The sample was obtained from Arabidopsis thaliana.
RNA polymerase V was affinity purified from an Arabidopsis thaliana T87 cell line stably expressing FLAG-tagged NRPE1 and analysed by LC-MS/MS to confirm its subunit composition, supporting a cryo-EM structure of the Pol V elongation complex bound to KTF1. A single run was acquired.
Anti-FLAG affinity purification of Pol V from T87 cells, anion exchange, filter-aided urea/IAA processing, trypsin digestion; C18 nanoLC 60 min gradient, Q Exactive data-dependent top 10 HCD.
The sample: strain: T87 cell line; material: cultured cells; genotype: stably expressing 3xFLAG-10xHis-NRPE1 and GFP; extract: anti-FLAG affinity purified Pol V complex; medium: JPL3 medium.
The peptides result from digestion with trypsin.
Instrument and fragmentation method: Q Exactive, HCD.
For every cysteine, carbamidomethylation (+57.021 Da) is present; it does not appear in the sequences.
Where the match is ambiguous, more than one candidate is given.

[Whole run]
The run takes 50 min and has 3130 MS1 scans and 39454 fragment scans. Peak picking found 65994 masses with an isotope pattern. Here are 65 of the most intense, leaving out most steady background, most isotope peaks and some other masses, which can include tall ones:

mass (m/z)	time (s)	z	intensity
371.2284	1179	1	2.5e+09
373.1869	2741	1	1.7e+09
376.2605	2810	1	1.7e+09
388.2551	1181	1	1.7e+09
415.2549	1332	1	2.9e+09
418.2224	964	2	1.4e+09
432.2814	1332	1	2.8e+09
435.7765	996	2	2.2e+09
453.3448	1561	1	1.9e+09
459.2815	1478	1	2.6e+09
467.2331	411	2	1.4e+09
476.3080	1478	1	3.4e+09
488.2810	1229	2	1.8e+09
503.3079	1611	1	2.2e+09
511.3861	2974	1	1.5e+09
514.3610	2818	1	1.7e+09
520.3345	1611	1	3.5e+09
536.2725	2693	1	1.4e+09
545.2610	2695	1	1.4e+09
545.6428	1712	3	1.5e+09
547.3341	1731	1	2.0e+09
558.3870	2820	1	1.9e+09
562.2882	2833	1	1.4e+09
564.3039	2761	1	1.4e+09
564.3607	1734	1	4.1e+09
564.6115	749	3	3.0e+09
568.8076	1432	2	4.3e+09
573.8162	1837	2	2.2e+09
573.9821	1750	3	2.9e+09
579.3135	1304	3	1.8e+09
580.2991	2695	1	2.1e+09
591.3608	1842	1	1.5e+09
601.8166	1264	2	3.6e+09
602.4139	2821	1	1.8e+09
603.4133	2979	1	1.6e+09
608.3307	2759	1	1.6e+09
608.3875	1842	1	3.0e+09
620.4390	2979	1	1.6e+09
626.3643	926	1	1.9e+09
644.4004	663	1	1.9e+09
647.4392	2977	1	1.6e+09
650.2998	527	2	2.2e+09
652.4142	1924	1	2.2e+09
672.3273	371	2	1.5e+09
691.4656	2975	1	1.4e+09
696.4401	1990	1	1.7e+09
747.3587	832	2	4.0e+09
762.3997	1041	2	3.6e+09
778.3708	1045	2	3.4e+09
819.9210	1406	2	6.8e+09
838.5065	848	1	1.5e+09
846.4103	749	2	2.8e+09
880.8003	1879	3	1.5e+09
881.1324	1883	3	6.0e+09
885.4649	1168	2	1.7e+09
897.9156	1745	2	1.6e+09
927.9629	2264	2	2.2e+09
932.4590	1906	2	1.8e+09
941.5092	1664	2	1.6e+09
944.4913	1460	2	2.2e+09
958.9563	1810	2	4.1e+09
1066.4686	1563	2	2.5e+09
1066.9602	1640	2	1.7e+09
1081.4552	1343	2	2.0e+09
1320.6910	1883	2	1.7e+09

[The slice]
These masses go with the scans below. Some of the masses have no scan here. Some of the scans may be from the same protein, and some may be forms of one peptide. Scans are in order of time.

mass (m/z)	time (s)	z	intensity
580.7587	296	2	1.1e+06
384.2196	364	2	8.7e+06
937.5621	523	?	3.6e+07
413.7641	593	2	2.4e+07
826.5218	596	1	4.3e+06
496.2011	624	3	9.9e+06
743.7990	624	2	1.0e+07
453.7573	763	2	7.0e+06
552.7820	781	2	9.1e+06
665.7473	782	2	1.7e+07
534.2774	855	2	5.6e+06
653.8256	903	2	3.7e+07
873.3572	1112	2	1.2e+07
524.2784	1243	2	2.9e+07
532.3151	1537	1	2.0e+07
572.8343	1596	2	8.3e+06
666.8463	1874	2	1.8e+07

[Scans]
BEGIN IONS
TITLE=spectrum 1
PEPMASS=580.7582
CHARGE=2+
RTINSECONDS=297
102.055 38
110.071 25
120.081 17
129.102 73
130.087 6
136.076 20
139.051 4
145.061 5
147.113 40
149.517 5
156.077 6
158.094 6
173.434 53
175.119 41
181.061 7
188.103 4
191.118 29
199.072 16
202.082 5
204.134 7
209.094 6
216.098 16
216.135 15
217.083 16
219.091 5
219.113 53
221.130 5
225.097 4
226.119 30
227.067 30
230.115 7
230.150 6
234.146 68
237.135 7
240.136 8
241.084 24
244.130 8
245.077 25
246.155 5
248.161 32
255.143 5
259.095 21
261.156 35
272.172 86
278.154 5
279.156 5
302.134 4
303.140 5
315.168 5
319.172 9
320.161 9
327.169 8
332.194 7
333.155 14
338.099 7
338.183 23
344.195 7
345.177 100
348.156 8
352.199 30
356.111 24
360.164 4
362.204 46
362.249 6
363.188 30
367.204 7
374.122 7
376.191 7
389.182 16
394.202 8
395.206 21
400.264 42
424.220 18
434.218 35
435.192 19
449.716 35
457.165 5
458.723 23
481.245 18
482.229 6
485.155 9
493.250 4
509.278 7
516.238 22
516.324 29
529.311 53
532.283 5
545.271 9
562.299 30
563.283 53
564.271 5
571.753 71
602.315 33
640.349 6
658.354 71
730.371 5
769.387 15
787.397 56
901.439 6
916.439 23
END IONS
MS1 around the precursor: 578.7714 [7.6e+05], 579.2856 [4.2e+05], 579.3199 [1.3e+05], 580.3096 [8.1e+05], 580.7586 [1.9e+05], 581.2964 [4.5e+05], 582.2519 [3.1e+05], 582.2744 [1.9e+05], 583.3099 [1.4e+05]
Marked peaks: 102.055 [a(1)], 158.094 [y(1)-NH3], 175.119 [y(1)], 217.083 [a(2)], 227.067 [b(2)-H2O], 245.077 [b(2)], 255.143 [y(2)-NH3], 272.172 [y(2)], 356.111 [b(3)-H2O], 374.122 [b(3)], 394.202 [y(6)^2+], 400.264 [y(3)], 449.716 [y(7)-H2O^2+], 458.723 [y(7)^2+], 485.155 [b(4)-H2O], 516.238 [y(8)^2+], 529.311 [y(4)], 571.753 [parent-H2O^2+], 640.349 [y(5)-H2O], 658.354 [y(5)], 769.387 [y(6)-H2O], 787.397 [y(6)], 916.439 [y(7)]
Potential peptides:
1) EDEEEEKPR (prob. 99%)
Protein: FACT complex subunit SPT16 (SPT16, O82491)

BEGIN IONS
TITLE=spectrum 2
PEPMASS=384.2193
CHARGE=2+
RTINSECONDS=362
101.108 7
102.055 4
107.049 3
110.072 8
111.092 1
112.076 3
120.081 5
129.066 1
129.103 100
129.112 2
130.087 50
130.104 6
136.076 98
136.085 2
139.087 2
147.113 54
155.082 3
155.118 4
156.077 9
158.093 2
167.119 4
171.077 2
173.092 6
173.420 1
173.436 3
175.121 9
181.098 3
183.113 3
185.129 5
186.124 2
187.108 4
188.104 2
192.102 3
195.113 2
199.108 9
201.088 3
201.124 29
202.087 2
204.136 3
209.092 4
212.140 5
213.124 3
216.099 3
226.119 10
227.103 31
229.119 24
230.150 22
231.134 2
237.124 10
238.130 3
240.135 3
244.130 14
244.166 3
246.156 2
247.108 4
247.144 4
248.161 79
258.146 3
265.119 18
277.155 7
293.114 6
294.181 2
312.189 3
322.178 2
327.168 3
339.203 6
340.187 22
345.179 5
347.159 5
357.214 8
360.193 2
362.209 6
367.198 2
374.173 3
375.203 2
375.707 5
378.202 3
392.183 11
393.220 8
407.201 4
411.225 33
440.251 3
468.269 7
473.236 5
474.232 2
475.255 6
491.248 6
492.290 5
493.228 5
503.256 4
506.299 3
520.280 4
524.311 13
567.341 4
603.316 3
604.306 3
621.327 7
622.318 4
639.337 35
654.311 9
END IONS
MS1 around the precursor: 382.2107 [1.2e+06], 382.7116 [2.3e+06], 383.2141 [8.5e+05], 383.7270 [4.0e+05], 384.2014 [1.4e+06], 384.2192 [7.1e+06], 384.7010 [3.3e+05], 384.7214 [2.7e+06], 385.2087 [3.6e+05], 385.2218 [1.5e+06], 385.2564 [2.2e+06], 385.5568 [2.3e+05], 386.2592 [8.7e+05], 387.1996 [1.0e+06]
Marked peaks: 101.108 [immonium K], 129.103 [y(1)-H2O], 130.087 [y(1)-NH3], 130.104 [y(1)-H2O M+1], 136.076 [immonium Y], 147.113 [y(1)], 155.082 [b(2)-H2O], 173.092 [b(2)], 226.119 [b(3)-H2O], 244.130 [b(3)], 327.168 [b(4)-H2O], 345.179 [b(4)], 357.214 [internal-AATI], 360.193 [internal-TIY-H2O], 375.707 [parent-NH3^2+], 378.202 [internal-TIY], 440.251 [b(5)-H2O], 506.299 [y(4)-H2O], 524.311 [y(4)], 603.316 [b(6)-H2O], 621.327 [b(6)]
Potential peptides:
1) TAATIYK (prob. 75%)
2) none of these (prob. 25%)
Protein: Ras-related protein RABB1c (RABB1C, P92963) (or a close relative), if the peptide is right

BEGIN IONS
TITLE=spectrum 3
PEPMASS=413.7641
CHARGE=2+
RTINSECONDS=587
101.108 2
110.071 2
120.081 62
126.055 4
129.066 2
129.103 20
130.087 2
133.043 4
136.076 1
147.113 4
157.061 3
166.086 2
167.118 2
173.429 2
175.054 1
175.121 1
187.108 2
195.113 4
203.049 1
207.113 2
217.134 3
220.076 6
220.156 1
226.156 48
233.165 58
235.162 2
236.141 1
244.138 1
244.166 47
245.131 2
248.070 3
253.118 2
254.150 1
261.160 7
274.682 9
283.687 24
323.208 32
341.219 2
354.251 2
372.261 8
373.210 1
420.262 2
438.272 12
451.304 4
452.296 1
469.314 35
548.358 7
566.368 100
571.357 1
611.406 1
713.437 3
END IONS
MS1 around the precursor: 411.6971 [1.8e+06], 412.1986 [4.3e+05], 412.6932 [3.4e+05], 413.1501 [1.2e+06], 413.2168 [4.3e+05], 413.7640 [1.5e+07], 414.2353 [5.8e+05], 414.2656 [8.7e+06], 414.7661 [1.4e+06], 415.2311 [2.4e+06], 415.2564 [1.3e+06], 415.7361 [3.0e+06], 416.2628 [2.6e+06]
Marked peaks: 101.108 [immonium K], 120.081 [immonium F], 129.103 [y(1)-H2O], 130.087 [y(1)-NH3], 147.113 [y(1)], 167.118 [internal-PP-CO], 195.113 [internal-PP], 217.134 [internal-FP-CO], 226.156 [y(2)-H2O], 233.165 [a(2)], 235.162 [y(4)^2+], 244.166 [y(2)], 245.131 [internal-FP], 261.160 [b(2)], 283.687 [y(5)^2+], 323.208 [internal-PPK], 354.251 [y(3)-H2O], 372.261 [y(3)], 420.262 [internal-PPKP], 451.304 [y(4)-H2O], 469.314 [y(4)], 566.368 [y(5)], 713.437 [y(6)]
Potential peptides:
1) IFPPKPK (prob. 99%)

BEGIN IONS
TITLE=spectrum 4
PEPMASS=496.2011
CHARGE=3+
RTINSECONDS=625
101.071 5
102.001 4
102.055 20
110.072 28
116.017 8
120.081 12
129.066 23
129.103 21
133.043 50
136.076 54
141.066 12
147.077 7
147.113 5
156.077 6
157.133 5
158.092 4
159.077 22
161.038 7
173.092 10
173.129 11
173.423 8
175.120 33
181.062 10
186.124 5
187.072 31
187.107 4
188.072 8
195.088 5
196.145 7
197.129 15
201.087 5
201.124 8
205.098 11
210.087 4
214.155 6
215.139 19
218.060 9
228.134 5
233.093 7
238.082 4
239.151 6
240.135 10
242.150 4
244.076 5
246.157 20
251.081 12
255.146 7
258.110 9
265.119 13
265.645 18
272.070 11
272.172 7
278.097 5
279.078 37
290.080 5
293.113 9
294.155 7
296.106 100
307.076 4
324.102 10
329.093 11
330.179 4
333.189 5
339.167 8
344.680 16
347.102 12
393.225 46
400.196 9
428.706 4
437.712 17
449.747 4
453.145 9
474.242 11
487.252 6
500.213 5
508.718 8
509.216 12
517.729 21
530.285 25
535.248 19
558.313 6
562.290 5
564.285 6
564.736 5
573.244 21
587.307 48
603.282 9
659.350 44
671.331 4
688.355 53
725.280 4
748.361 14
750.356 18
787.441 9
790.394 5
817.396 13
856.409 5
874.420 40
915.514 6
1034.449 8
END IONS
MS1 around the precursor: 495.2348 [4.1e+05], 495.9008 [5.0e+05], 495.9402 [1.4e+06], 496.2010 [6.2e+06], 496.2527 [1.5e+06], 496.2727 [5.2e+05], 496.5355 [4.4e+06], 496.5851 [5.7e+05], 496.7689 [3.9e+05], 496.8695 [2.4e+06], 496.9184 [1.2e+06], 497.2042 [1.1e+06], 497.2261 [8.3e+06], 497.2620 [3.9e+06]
Marked peaks: 102.055 [immonium E], 110.072 [immonium H], 120.081 [immonium F], 133.043 [a(1)], 136.076 [immonium Y], 141.066 [internal-TG-H2O], 158.092 [y(1)-NH3], 159.077 [internal-TG], 175.120 [y(1)], 187.072 [internal-GE], 195.088 [internal-GH], 218.060 [internal-CG], 246.157 [y(2)], 265.119 [internal-YE-CO], 265.645 [y(4)^2+], 272.070 [internal-EC-H2O], 290.080 [internal-EC], 293.113 [internal-YE], 294.155 [y(5)^2+], 296.106 [a(2)], 324.102 [b(2)], 329.093 [internal-ECG-H2O], 344.680 [y(6)^2+], 347.102 [internal-ECG], 393.225 [y(3)], 400.196 [y(7)-H2O^2+], 428.706 [y(8)-H2O^2+], 437.712 [y(8)^2+], 453.145 [b(3)], 508.718 [y(9)-H2O^2+], 509.216 [y(9)-NH3^2+], 517.729 [y(9)^2+], 530.285 [y(4)], 573.244 [y(10)-H2O^2+], 587.307 [y(5)], 671.331 [y(6)-NH3], 688.355 [y(6)], 817.396 [y(7)], 856.409 [y(8)-H2O], 874.420 [y(8)], 1034.449 [y(9)]
Potential peptides:
1) CYECGETGHFAR (prob. 99%)
Protein: Serine/arginine-rich splicing factor RSZ22 (RSZ22, O81126)

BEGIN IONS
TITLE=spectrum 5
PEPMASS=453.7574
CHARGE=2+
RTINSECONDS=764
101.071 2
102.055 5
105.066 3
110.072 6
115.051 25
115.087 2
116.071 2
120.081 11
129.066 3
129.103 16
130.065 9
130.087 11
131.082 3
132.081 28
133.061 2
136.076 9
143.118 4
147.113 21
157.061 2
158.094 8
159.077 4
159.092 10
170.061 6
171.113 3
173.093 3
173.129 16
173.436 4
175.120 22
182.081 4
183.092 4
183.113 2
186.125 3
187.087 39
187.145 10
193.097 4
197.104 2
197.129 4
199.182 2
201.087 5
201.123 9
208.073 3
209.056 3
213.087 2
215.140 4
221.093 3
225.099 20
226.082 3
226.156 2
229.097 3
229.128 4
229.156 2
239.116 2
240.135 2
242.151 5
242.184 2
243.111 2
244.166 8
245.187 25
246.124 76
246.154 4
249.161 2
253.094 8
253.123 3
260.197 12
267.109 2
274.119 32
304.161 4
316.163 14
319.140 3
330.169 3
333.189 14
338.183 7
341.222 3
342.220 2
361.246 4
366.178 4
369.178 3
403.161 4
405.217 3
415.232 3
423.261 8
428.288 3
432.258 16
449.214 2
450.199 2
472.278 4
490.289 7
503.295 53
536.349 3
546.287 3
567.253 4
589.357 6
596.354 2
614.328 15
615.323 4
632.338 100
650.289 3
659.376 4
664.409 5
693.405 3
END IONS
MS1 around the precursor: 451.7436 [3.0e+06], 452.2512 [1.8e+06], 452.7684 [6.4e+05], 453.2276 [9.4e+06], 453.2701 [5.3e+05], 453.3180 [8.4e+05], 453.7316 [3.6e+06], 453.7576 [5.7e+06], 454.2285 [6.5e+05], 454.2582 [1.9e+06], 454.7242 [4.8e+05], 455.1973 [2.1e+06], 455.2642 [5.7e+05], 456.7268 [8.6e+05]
Marked peaks: 101.071 [immonium Q], 129.103 [y(1)-H2O], 130.087 [y(1)-NH3], 136.076 [immonium Y], 147.113 [y(1)], 225.099 [b(2)-H2O], 226.082 [b(2)-NH3], 243.111 [b(2)], 260.197 [y(2)], 423.261 [y(3)], 536.349 [y(4)], 664.409 [y(6)]
Potential peptides:
1) NQGAIYLK (prob. 90%)
Protein: FACT complex subunit SPT16 (SPT16, O82491)

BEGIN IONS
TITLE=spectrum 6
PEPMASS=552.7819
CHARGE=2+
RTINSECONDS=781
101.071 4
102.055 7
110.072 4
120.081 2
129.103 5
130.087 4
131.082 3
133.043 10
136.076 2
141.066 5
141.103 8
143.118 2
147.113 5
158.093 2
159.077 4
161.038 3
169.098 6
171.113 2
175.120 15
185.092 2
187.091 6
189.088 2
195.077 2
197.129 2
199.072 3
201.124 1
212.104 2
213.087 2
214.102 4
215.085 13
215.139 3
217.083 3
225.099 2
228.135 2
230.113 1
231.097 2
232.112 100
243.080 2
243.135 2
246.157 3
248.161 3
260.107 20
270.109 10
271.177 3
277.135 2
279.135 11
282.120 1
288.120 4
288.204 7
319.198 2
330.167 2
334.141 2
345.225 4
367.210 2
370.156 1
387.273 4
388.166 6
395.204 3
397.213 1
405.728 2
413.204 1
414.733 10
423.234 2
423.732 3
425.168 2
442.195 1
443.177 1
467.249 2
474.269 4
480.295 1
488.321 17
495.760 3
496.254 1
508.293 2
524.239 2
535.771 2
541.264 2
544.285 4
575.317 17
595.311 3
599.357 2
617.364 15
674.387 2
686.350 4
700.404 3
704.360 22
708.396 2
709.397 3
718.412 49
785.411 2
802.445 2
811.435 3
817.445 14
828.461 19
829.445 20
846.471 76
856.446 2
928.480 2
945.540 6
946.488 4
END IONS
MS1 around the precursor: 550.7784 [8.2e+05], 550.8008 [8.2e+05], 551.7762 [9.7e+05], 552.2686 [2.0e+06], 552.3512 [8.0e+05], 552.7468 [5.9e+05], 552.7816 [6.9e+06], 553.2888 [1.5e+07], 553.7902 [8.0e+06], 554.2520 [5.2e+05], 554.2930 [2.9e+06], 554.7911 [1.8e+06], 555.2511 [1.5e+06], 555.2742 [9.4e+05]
Marked peaks: 102.055 [immonium E], 131.082 [a(2)], 141.066 [b(2)-H2O], 158.093 [y(1)-NH3], 159.077 [b(2)], 175.120 [y(1)], 246.157 [y(2)], 270.109 [b(3)-H2O], 288.120 [b(3)], 345.225 [y(3)], 474.269 [y(4)], 575.317 [y(5)], 686.350 [y(6)-H2O], 704.360 [y(6)], 817.445 [y(7)], 928.480 [y(8)-H2O], 946.488 [y(8)]
Potential peptides:
1) ASELETEVAR (prob. 99%)
Protein: Peroxisomal and mitochondrial division factor 2 (PMD2, Q9SHJ6)
Probably co-isolated: LGSHIFEATK/2 at m/z 551.80, with 147.113 [y(1)], 171.113 [b(2)], 248.161 [y(2)], 319.198 [y(3)], 395.204 [b(4)], 508.293 [b(5)], 595.311 [y(5)], 708.396 [y(6)]

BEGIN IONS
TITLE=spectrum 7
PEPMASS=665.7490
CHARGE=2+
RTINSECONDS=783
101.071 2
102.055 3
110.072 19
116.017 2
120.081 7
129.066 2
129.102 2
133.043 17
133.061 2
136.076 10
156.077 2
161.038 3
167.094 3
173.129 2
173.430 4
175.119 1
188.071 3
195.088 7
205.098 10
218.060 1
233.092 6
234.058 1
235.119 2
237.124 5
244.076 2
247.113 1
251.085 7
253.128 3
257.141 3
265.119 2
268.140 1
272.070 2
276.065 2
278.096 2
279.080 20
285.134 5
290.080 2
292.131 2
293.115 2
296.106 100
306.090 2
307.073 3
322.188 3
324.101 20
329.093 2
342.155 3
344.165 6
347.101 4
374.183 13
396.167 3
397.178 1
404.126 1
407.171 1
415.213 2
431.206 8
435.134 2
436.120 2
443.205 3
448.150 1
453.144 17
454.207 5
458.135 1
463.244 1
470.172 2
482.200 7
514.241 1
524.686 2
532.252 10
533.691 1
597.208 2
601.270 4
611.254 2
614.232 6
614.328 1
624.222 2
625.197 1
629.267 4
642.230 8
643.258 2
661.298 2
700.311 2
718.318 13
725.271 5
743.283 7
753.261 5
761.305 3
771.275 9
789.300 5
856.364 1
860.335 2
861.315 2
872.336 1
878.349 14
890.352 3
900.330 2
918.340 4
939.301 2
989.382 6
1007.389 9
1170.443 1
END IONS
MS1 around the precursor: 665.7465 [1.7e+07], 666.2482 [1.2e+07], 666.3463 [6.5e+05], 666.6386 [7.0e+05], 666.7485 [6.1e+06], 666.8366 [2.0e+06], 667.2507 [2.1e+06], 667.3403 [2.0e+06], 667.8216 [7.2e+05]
Against scan 4, the neutral mass is about 156.10 Da lighter. Recurring here: scan 4's b(2) and b(3). Shifted by that mass: that scan's y(3) to 237.124 (y(2) here), y(4) to 374.183 (y(3) here), y(5) to 431.206 (y(4) here), y(6) to 532.252 (y(5) here), y(7) to 661.298 (y(6) here).
Marked peaks: 102.055 [immonium E], 110.072 [immonium H], 120.081 [immonium F], 133.043 [a(1)], 136.076 [immonium Y], 167.094 [internal-GH-CO], 195.088 [internal-GH], 218.060 [internal-CG], 237.124 [y(2)], 257.141 [internal-HF-CO], 265.119 [internal-YE-CO], 272.070 [internal-EC-H2O], 285.134 [internal-HF], 290.080 [internal-EC], 293.115 [internal-YE], 296.106 [a(2)], 306.090 [b(2)-H2O], 324.101 [b(2)], 329.093 [internal-ECG-H2O], 342.155 [internal-GHF], 347.101 [internal-ECG], 374.183 [y(3)], 431.206 [y(4)], 435.134 [b(3)-H2O], 443.205 [internal-TGHF], 448.150 [internal-CGET], 453.144 [b(3)], 514.241 [y(5)-H2O], 532.252 [y(5)], 661.298 [y(6)], 700.311 [y(7)-H2O], 718.318 [y(7)], 860.335 [y(8)-H2O], 878.349 [y(8)], 939.301 [b(8)-H2O], 989.382 [y(9)-H2O], 1007.389 [y(9)], 1170.443 [y(10)]
Potential peptides:
1) CYECGETGHFA (prob. 99%)
Protein: Serine/arginine-rich splicing factor RSZ22 (RSZ22, O81126)

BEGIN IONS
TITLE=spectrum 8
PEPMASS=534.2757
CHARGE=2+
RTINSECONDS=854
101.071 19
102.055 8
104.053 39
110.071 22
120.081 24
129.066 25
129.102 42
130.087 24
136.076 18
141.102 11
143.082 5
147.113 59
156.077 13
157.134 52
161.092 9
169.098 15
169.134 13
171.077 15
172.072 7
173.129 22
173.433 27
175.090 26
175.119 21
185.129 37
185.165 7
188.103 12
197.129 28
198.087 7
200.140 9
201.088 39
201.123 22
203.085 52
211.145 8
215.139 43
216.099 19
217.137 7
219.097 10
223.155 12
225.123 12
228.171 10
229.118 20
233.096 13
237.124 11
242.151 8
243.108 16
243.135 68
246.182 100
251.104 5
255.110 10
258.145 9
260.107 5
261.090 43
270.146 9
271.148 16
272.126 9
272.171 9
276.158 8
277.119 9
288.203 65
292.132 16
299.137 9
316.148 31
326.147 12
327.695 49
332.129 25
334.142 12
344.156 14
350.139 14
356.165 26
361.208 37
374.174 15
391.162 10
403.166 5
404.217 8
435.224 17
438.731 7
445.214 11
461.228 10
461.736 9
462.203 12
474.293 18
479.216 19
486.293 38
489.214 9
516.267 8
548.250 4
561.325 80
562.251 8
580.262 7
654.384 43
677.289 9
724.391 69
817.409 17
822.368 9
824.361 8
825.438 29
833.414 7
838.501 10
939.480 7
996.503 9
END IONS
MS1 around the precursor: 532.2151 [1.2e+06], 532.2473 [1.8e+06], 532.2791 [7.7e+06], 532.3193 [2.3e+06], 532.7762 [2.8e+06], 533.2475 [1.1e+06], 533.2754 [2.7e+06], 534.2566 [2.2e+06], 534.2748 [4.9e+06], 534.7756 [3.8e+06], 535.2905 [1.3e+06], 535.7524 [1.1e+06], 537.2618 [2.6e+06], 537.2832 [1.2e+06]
Marked peaks: 101.071 [a(2)], 129.066 [b(2)], 129.102 [y(1)-H2O], 130.087 [y(1)-NH3], 136.076 [immonium Y], 147.113 [y(1)], 228.171 [y(2)-H2O], 243.108 [b(3)], 246.182 [y(2)], 326.147 [b(4)-H2O], 344.156 [b(4)], 361.208 [y(3)], 404.217 [y(7)-H2O^2+], 474.293 [y(4)], 479.216 [internal-YSID], 489.214 [b(5)-H2O], 561.325 [y(5)], 724.391 [y(6)], 822.368 [b(8)], 825.438 [y(7)], 939.480 [y(8)], 996.503 [y(9)]
Potential peptides:
1) AGNTYSIDVK (prob. 99%)
Protein: FACT complex subunit SPT16 (SPT16, O82491)

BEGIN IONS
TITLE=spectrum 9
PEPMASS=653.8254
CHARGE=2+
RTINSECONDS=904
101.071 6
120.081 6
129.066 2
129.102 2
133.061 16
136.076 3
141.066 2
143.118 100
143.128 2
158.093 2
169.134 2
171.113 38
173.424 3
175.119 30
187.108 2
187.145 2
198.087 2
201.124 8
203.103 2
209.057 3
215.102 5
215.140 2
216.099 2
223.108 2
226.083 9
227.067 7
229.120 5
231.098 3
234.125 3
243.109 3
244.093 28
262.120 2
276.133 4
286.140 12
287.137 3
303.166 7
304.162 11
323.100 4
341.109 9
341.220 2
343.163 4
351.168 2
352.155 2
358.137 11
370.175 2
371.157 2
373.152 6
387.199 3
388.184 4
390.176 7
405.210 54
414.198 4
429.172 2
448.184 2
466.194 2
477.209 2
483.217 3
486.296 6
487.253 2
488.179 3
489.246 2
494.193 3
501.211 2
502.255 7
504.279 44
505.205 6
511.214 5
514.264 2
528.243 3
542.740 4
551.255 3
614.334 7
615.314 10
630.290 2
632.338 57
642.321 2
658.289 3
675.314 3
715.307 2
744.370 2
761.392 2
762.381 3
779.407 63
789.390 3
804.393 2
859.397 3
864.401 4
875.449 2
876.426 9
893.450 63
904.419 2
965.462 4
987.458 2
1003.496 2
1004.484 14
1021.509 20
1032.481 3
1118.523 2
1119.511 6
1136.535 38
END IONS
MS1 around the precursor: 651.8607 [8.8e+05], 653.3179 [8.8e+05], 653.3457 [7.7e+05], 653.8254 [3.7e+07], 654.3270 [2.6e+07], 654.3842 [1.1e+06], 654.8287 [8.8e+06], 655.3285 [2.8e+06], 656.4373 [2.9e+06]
Marked peaks: 101.071 [immonium Q], 120.081 [immonium F], 143.118 [a(2)], 158.093 [y(1)-NH3], 171.113 [b(2)], 175.119 [y(1)], 187.108 [internal-VD-CO], 201.124 [internal-VT], 203.103 [internal-TE-CO], 215.102 [internal-VD], 216.099 [internal-DQ-CO], 231.098 [internal-TE], 234.125 [internal-NF-CO], 243.109 [internal-QN], 244.093 [internal-DQ], 262.120 [internal-NF], 276.133 [internal-FQ], 286.140 [b(3)], 287.137 [y(2)-NH3], 304.162 [y(2)], 343.163 [internal-VDQ], 358.137 [internal-DQN], 387.199 [y(3)-H2O], 388.184 [y(3)-NH3], 390.176 [internal-QNF], 405.210 [y(3)], 414.198 [b(4)], 487.253 [y(4)-NH3], 489.246 [internal-NFQV], 502.255 [y(8)-H2O^2+], 504.279 [y(4)], 505.205 [internal-DQNF], 511.214 [b(5)-NH3], 528.243 [b(5)], 614.334 [y(5)-H2O], 615.314 [y(5)-NH3], 632.338 [y(5)], 658.289 [b(6)-NH3], 675.314 [b(6)], 761.392 [y(6)-H2O], 762.381 [y(6)-NH3], 779.407 [y(6)], 876.426 [y(7)-NH3], 893.450 [y(7)], 1003.496 [b(9)], 1004.484 [y(8)-NH3], 1021.509 [y(8)], 1118.523 [y(9)-H2O], 1119.511 [y(9)-NH3], 1136.535 [y(9)]
Potential peptides:
1) AVDQNFQVTER (prob. 99%)
Protein: Binding partner of ACD11 1 (BPA1, Q9LFD5)

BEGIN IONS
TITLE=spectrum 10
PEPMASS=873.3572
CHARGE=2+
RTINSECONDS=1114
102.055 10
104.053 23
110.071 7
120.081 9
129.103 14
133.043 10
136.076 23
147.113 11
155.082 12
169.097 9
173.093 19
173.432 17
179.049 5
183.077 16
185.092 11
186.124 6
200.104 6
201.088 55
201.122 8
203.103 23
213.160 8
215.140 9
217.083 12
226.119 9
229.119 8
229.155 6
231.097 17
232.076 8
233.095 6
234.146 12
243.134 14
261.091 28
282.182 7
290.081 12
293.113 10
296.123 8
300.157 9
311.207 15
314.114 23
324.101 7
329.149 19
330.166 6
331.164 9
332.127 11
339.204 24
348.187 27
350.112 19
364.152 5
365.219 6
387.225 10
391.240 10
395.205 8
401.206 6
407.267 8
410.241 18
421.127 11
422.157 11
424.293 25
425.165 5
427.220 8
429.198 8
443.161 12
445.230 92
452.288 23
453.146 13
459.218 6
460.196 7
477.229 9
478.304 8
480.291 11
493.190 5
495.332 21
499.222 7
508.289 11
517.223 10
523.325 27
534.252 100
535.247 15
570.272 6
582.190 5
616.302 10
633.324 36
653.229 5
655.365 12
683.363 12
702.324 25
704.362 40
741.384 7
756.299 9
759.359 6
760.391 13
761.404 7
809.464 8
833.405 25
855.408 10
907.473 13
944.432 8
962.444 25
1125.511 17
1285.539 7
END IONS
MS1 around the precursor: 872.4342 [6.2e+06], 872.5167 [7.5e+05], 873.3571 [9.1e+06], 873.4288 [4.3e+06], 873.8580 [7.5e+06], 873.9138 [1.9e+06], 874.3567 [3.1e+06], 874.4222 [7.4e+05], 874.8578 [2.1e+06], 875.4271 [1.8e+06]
Marked peaks: 102.055 [a(1)], 104.053 [immonium M], 129.103 [y(1)-H2O], 133.043 [immonium C(cam)], 136.076 [immonium Y], 147.113 [y(1)], 173.093 [a(2)], 183.077 [b(2)-H2O], 201.088 [b(2)], 234.146 [y(2)], 300.157 [internal-EAV], 314.114 [b(3)-H2O], 331.164 [y(3)-NH3], 332.127 [b(3)], 348.187 [y(3)], 422.157 [internal-YEE], 429.198 [internal-EEAV], 443.161 [b(4)-H2O], 453.146 [internal-ECY], 459.218 [y(4)-H2O], 477.229 [y(4)], 493.190 [internal-YEEA], 517.223 [y(5)-NH3], 534.252 [y(5)], 582.190 [internal-ECYE], 616.302 [y(6)-NH3], 633.324 [y(6)], 704.362 [y(7)], 833.405 [y(8)], 944.432 [y(9)-H2O], 962.444 [y(9)], 1125.511 [y(10)], 1285.539 [y(11)]
Potential peptides:
1) EAMECYEEAVGENSK (prob. 99%)
Protein: Pentatricopeptide repeat-containing protein At3g49240, mitochondrial (EMB1796, Q9M3A8)

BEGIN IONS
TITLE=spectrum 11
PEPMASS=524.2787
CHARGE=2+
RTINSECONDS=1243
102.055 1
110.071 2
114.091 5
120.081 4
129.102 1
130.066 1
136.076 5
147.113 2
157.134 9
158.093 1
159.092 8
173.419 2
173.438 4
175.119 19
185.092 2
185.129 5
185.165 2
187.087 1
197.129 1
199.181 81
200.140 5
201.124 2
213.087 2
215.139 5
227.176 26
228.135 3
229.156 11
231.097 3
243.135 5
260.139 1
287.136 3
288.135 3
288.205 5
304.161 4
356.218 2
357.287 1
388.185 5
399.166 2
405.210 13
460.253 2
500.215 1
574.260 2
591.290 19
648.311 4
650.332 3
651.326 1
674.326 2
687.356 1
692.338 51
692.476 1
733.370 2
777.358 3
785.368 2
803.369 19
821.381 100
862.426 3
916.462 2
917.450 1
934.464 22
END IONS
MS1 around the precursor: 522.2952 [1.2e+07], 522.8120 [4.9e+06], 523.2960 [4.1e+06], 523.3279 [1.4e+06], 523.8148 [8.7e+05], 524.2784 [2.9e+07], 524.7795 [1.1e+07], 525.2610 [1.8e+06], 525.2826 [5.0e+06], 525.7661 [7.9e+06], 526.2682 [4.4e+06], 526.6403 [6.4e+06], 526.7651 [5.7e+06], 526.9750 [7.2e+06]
Marked peaks: 102.055 [immonium E], 158.093 [y(1)-NH3], 159.092 [immonium W], 175.119 [y(1)], 199.181 [a(2)], 213.087 [internal-ET-H2O], 215.139 [internal-LE-CO], 227.176 [b(2)], 231.097 [internal-ET], 243.135 [internal-LE], 260.139 [internal-TW-CO], 287.136 [y(2)-NH3], 288.135 [internal-TW], 304.161 [y(2)], 356.218 [b(3)], 388.185 [y(3)-NH3], 405.210 [y(3)], 574.260 [y(4)-NH3], 591.290 [y(4)], 674.326 [y(5)-H2O], 692.338 [y(5)], 803.369 [y(6)-H2O], 821.381 [y(6)], 916.462 [y(7)-H2O], 934.464 [y(7)]
Potential peptides:
1) LLETWTER (prob. 99%)
Protein: FACT complex subunit SPT16 (SPT16, O82491)

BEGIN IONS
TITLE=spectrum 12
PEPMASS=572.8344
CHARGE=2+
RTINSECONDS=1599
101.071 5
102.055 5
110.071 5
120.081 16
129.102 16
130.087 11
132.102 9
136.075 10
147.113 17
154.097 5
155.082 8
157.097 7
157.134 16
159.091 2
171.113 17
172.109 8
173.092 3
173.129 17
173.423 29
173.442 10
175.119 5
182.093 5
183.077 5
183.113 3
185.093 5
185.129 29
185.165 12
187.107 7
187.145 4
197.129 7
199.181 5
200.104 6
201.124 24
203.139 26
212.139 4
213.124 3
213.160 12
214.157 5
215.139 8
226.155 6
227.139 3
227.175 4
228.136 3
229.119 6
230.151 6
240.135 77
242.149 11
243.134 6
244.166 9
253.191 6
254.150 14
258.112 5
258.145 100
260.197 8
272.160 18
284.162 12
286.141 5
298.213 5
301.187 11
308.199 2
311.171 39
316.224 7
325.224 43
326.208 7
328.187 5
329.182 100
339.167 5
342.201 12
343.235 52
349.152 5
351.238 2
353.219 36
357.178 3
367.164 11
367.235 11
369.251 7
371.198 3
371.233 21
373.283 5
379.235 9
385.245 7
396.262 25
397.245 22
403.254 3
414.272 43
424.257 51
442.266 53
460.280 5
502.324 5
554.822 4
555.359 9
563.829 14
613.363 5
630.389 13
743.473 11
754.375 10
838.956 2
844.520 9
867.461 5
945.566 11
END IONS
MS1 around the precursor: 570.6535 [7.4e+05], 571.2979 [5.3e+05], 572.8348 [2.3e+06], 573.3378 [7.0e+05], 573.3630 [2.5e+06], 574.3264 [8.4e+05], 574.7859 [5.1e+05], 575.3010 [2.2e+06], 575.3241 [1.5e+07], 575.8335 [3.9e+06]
Marked peaks: 101.071 [a(1)], 102.055 [immonium E], 129.102 [y(1)-H2O], 130.087 [y(1)-NH3], 147.113 [y(1)], 172.109 [a(2)], 182.093 [b(2)-H2O], 183.077 [b(2)-NH3], 200.104 [b(2)], 260.197 [y(2)], 373.283 [y(3)], 502.324 [y(4)], 563.829 [parent-H2O^2+], 613.363 [y(5)-NH3], 630.389 [y(5)], 743.473 [y(6)], 754.375 [b(7)-H2O], 844.520 [y(7)], 867.461 [b(8)-H2O], 945.566 [y(8)]
Potential peptides:
1) QATTLQELLK (prob. 90%)
Protein: Outer membrane OMP85 family protein (C24_LOCUS21258, A0A5S9Y1Z2)

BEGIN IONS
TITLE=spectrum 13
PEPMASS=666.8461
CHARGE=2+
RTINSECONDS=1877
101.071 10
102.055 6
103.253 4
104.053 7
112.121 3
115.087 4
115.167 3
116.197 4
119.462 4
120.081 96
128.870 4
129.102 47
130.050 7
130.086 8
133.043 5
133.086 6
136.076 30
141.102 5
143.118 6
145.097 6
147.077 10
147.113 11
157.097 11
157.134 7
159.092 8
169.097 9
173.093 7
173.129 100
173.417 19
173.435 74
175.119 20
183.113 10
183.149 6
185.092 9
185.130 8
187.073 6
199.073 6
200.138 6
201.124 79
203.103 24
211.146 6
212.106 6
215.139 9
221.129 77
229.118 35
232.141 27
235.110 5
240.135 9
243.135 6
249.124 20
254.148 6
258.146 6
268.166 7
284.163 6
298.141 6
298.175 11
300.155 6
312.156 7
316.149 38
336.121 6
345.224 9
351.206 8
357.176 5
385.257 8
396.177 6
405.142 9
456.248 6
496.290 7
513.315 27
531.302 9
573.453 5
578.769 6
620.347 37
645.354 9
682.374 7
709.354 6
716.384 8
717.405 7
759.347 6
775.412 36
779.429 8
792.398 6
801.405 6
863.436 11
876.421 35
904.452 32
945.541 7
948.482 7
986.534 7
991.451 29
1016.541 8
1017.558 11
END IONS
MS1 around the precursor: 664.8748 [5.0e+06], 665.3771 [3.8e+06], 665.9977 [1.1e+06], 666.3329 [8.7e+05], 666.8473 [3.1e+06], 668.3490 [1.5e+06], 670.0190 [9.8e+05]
Marked peaks: 101.071 [immonium Q], 102.055 [immonium E], 120.081 [immonium F], 173.129 [a(2)], 175.119 [y(1)], 183.113 [b(2)-H2O], 201.124 [b(2)], 298.141 [b(3)-H2O], 316.149 [b(3)], 385.257 [y(3)], 496.290 [y(4)-NH3], 513.315 [y(4)], 775.412 [y(6)], 904.452 [y(7)]
Potential peptides:
1) SLDLEFDQPLR (prob. 99%)
Protein: FACT complex subunit SPT16 (SPT16, O82491)

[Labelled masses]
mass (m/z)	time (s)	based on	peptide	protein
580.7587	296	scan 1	EDEEEEKPR	SPT16
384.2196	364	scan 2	TAATIYK (uncertain)	RABB1C (or a close relative), if the peptide is right
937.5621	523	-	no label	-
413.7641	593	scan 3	IFPPKPK	-
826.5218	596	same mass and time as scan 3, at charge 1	IFPPKPK	-
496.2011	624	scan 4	CYECGETGHFAR	RSZ22
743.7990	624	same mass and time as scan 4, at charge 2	CYECGETGHFAR	RSZ22
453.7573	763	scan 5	NQGAIYLK	SPT16
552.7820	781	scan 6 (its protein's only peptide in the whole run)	ASELETEVAR	PMD2 (rests on one peptide)
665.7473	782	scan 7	CYECGETGHFA	RSZ22
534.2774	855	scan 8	AGNTYSIDVK	SPT16
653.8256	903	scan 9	AVDQNFQVTER	BPA1
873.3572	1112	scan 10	EAMECYEEAVGENSK	EMB1796
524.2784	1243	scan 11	LLETWTER	SPT16
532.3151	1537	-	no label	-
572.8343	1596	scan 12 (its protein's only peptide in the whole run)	QATTLQELLK	Outer membrane OMP85 family protein (A0A5S9Y1Z2) (rests on one peptide)
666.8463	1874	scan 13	SLDLEFDQPLR	SPT16

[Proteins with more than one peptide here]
- Scans 1, 5, 8, 11 and 13: 5 peptides of FACT complex subunit SPT16 (SPT16, O82491). These scans cover residues 20-29, 171-178, 462-470, 616-623 and 819-829 of its 1074 residues.
- Scans 4 and 7: 2 peptides of Serine/arginine-rich splicing factor RSZ22 (RSZ22, O81126). These scans cover residues 101-112 of its 200 residues.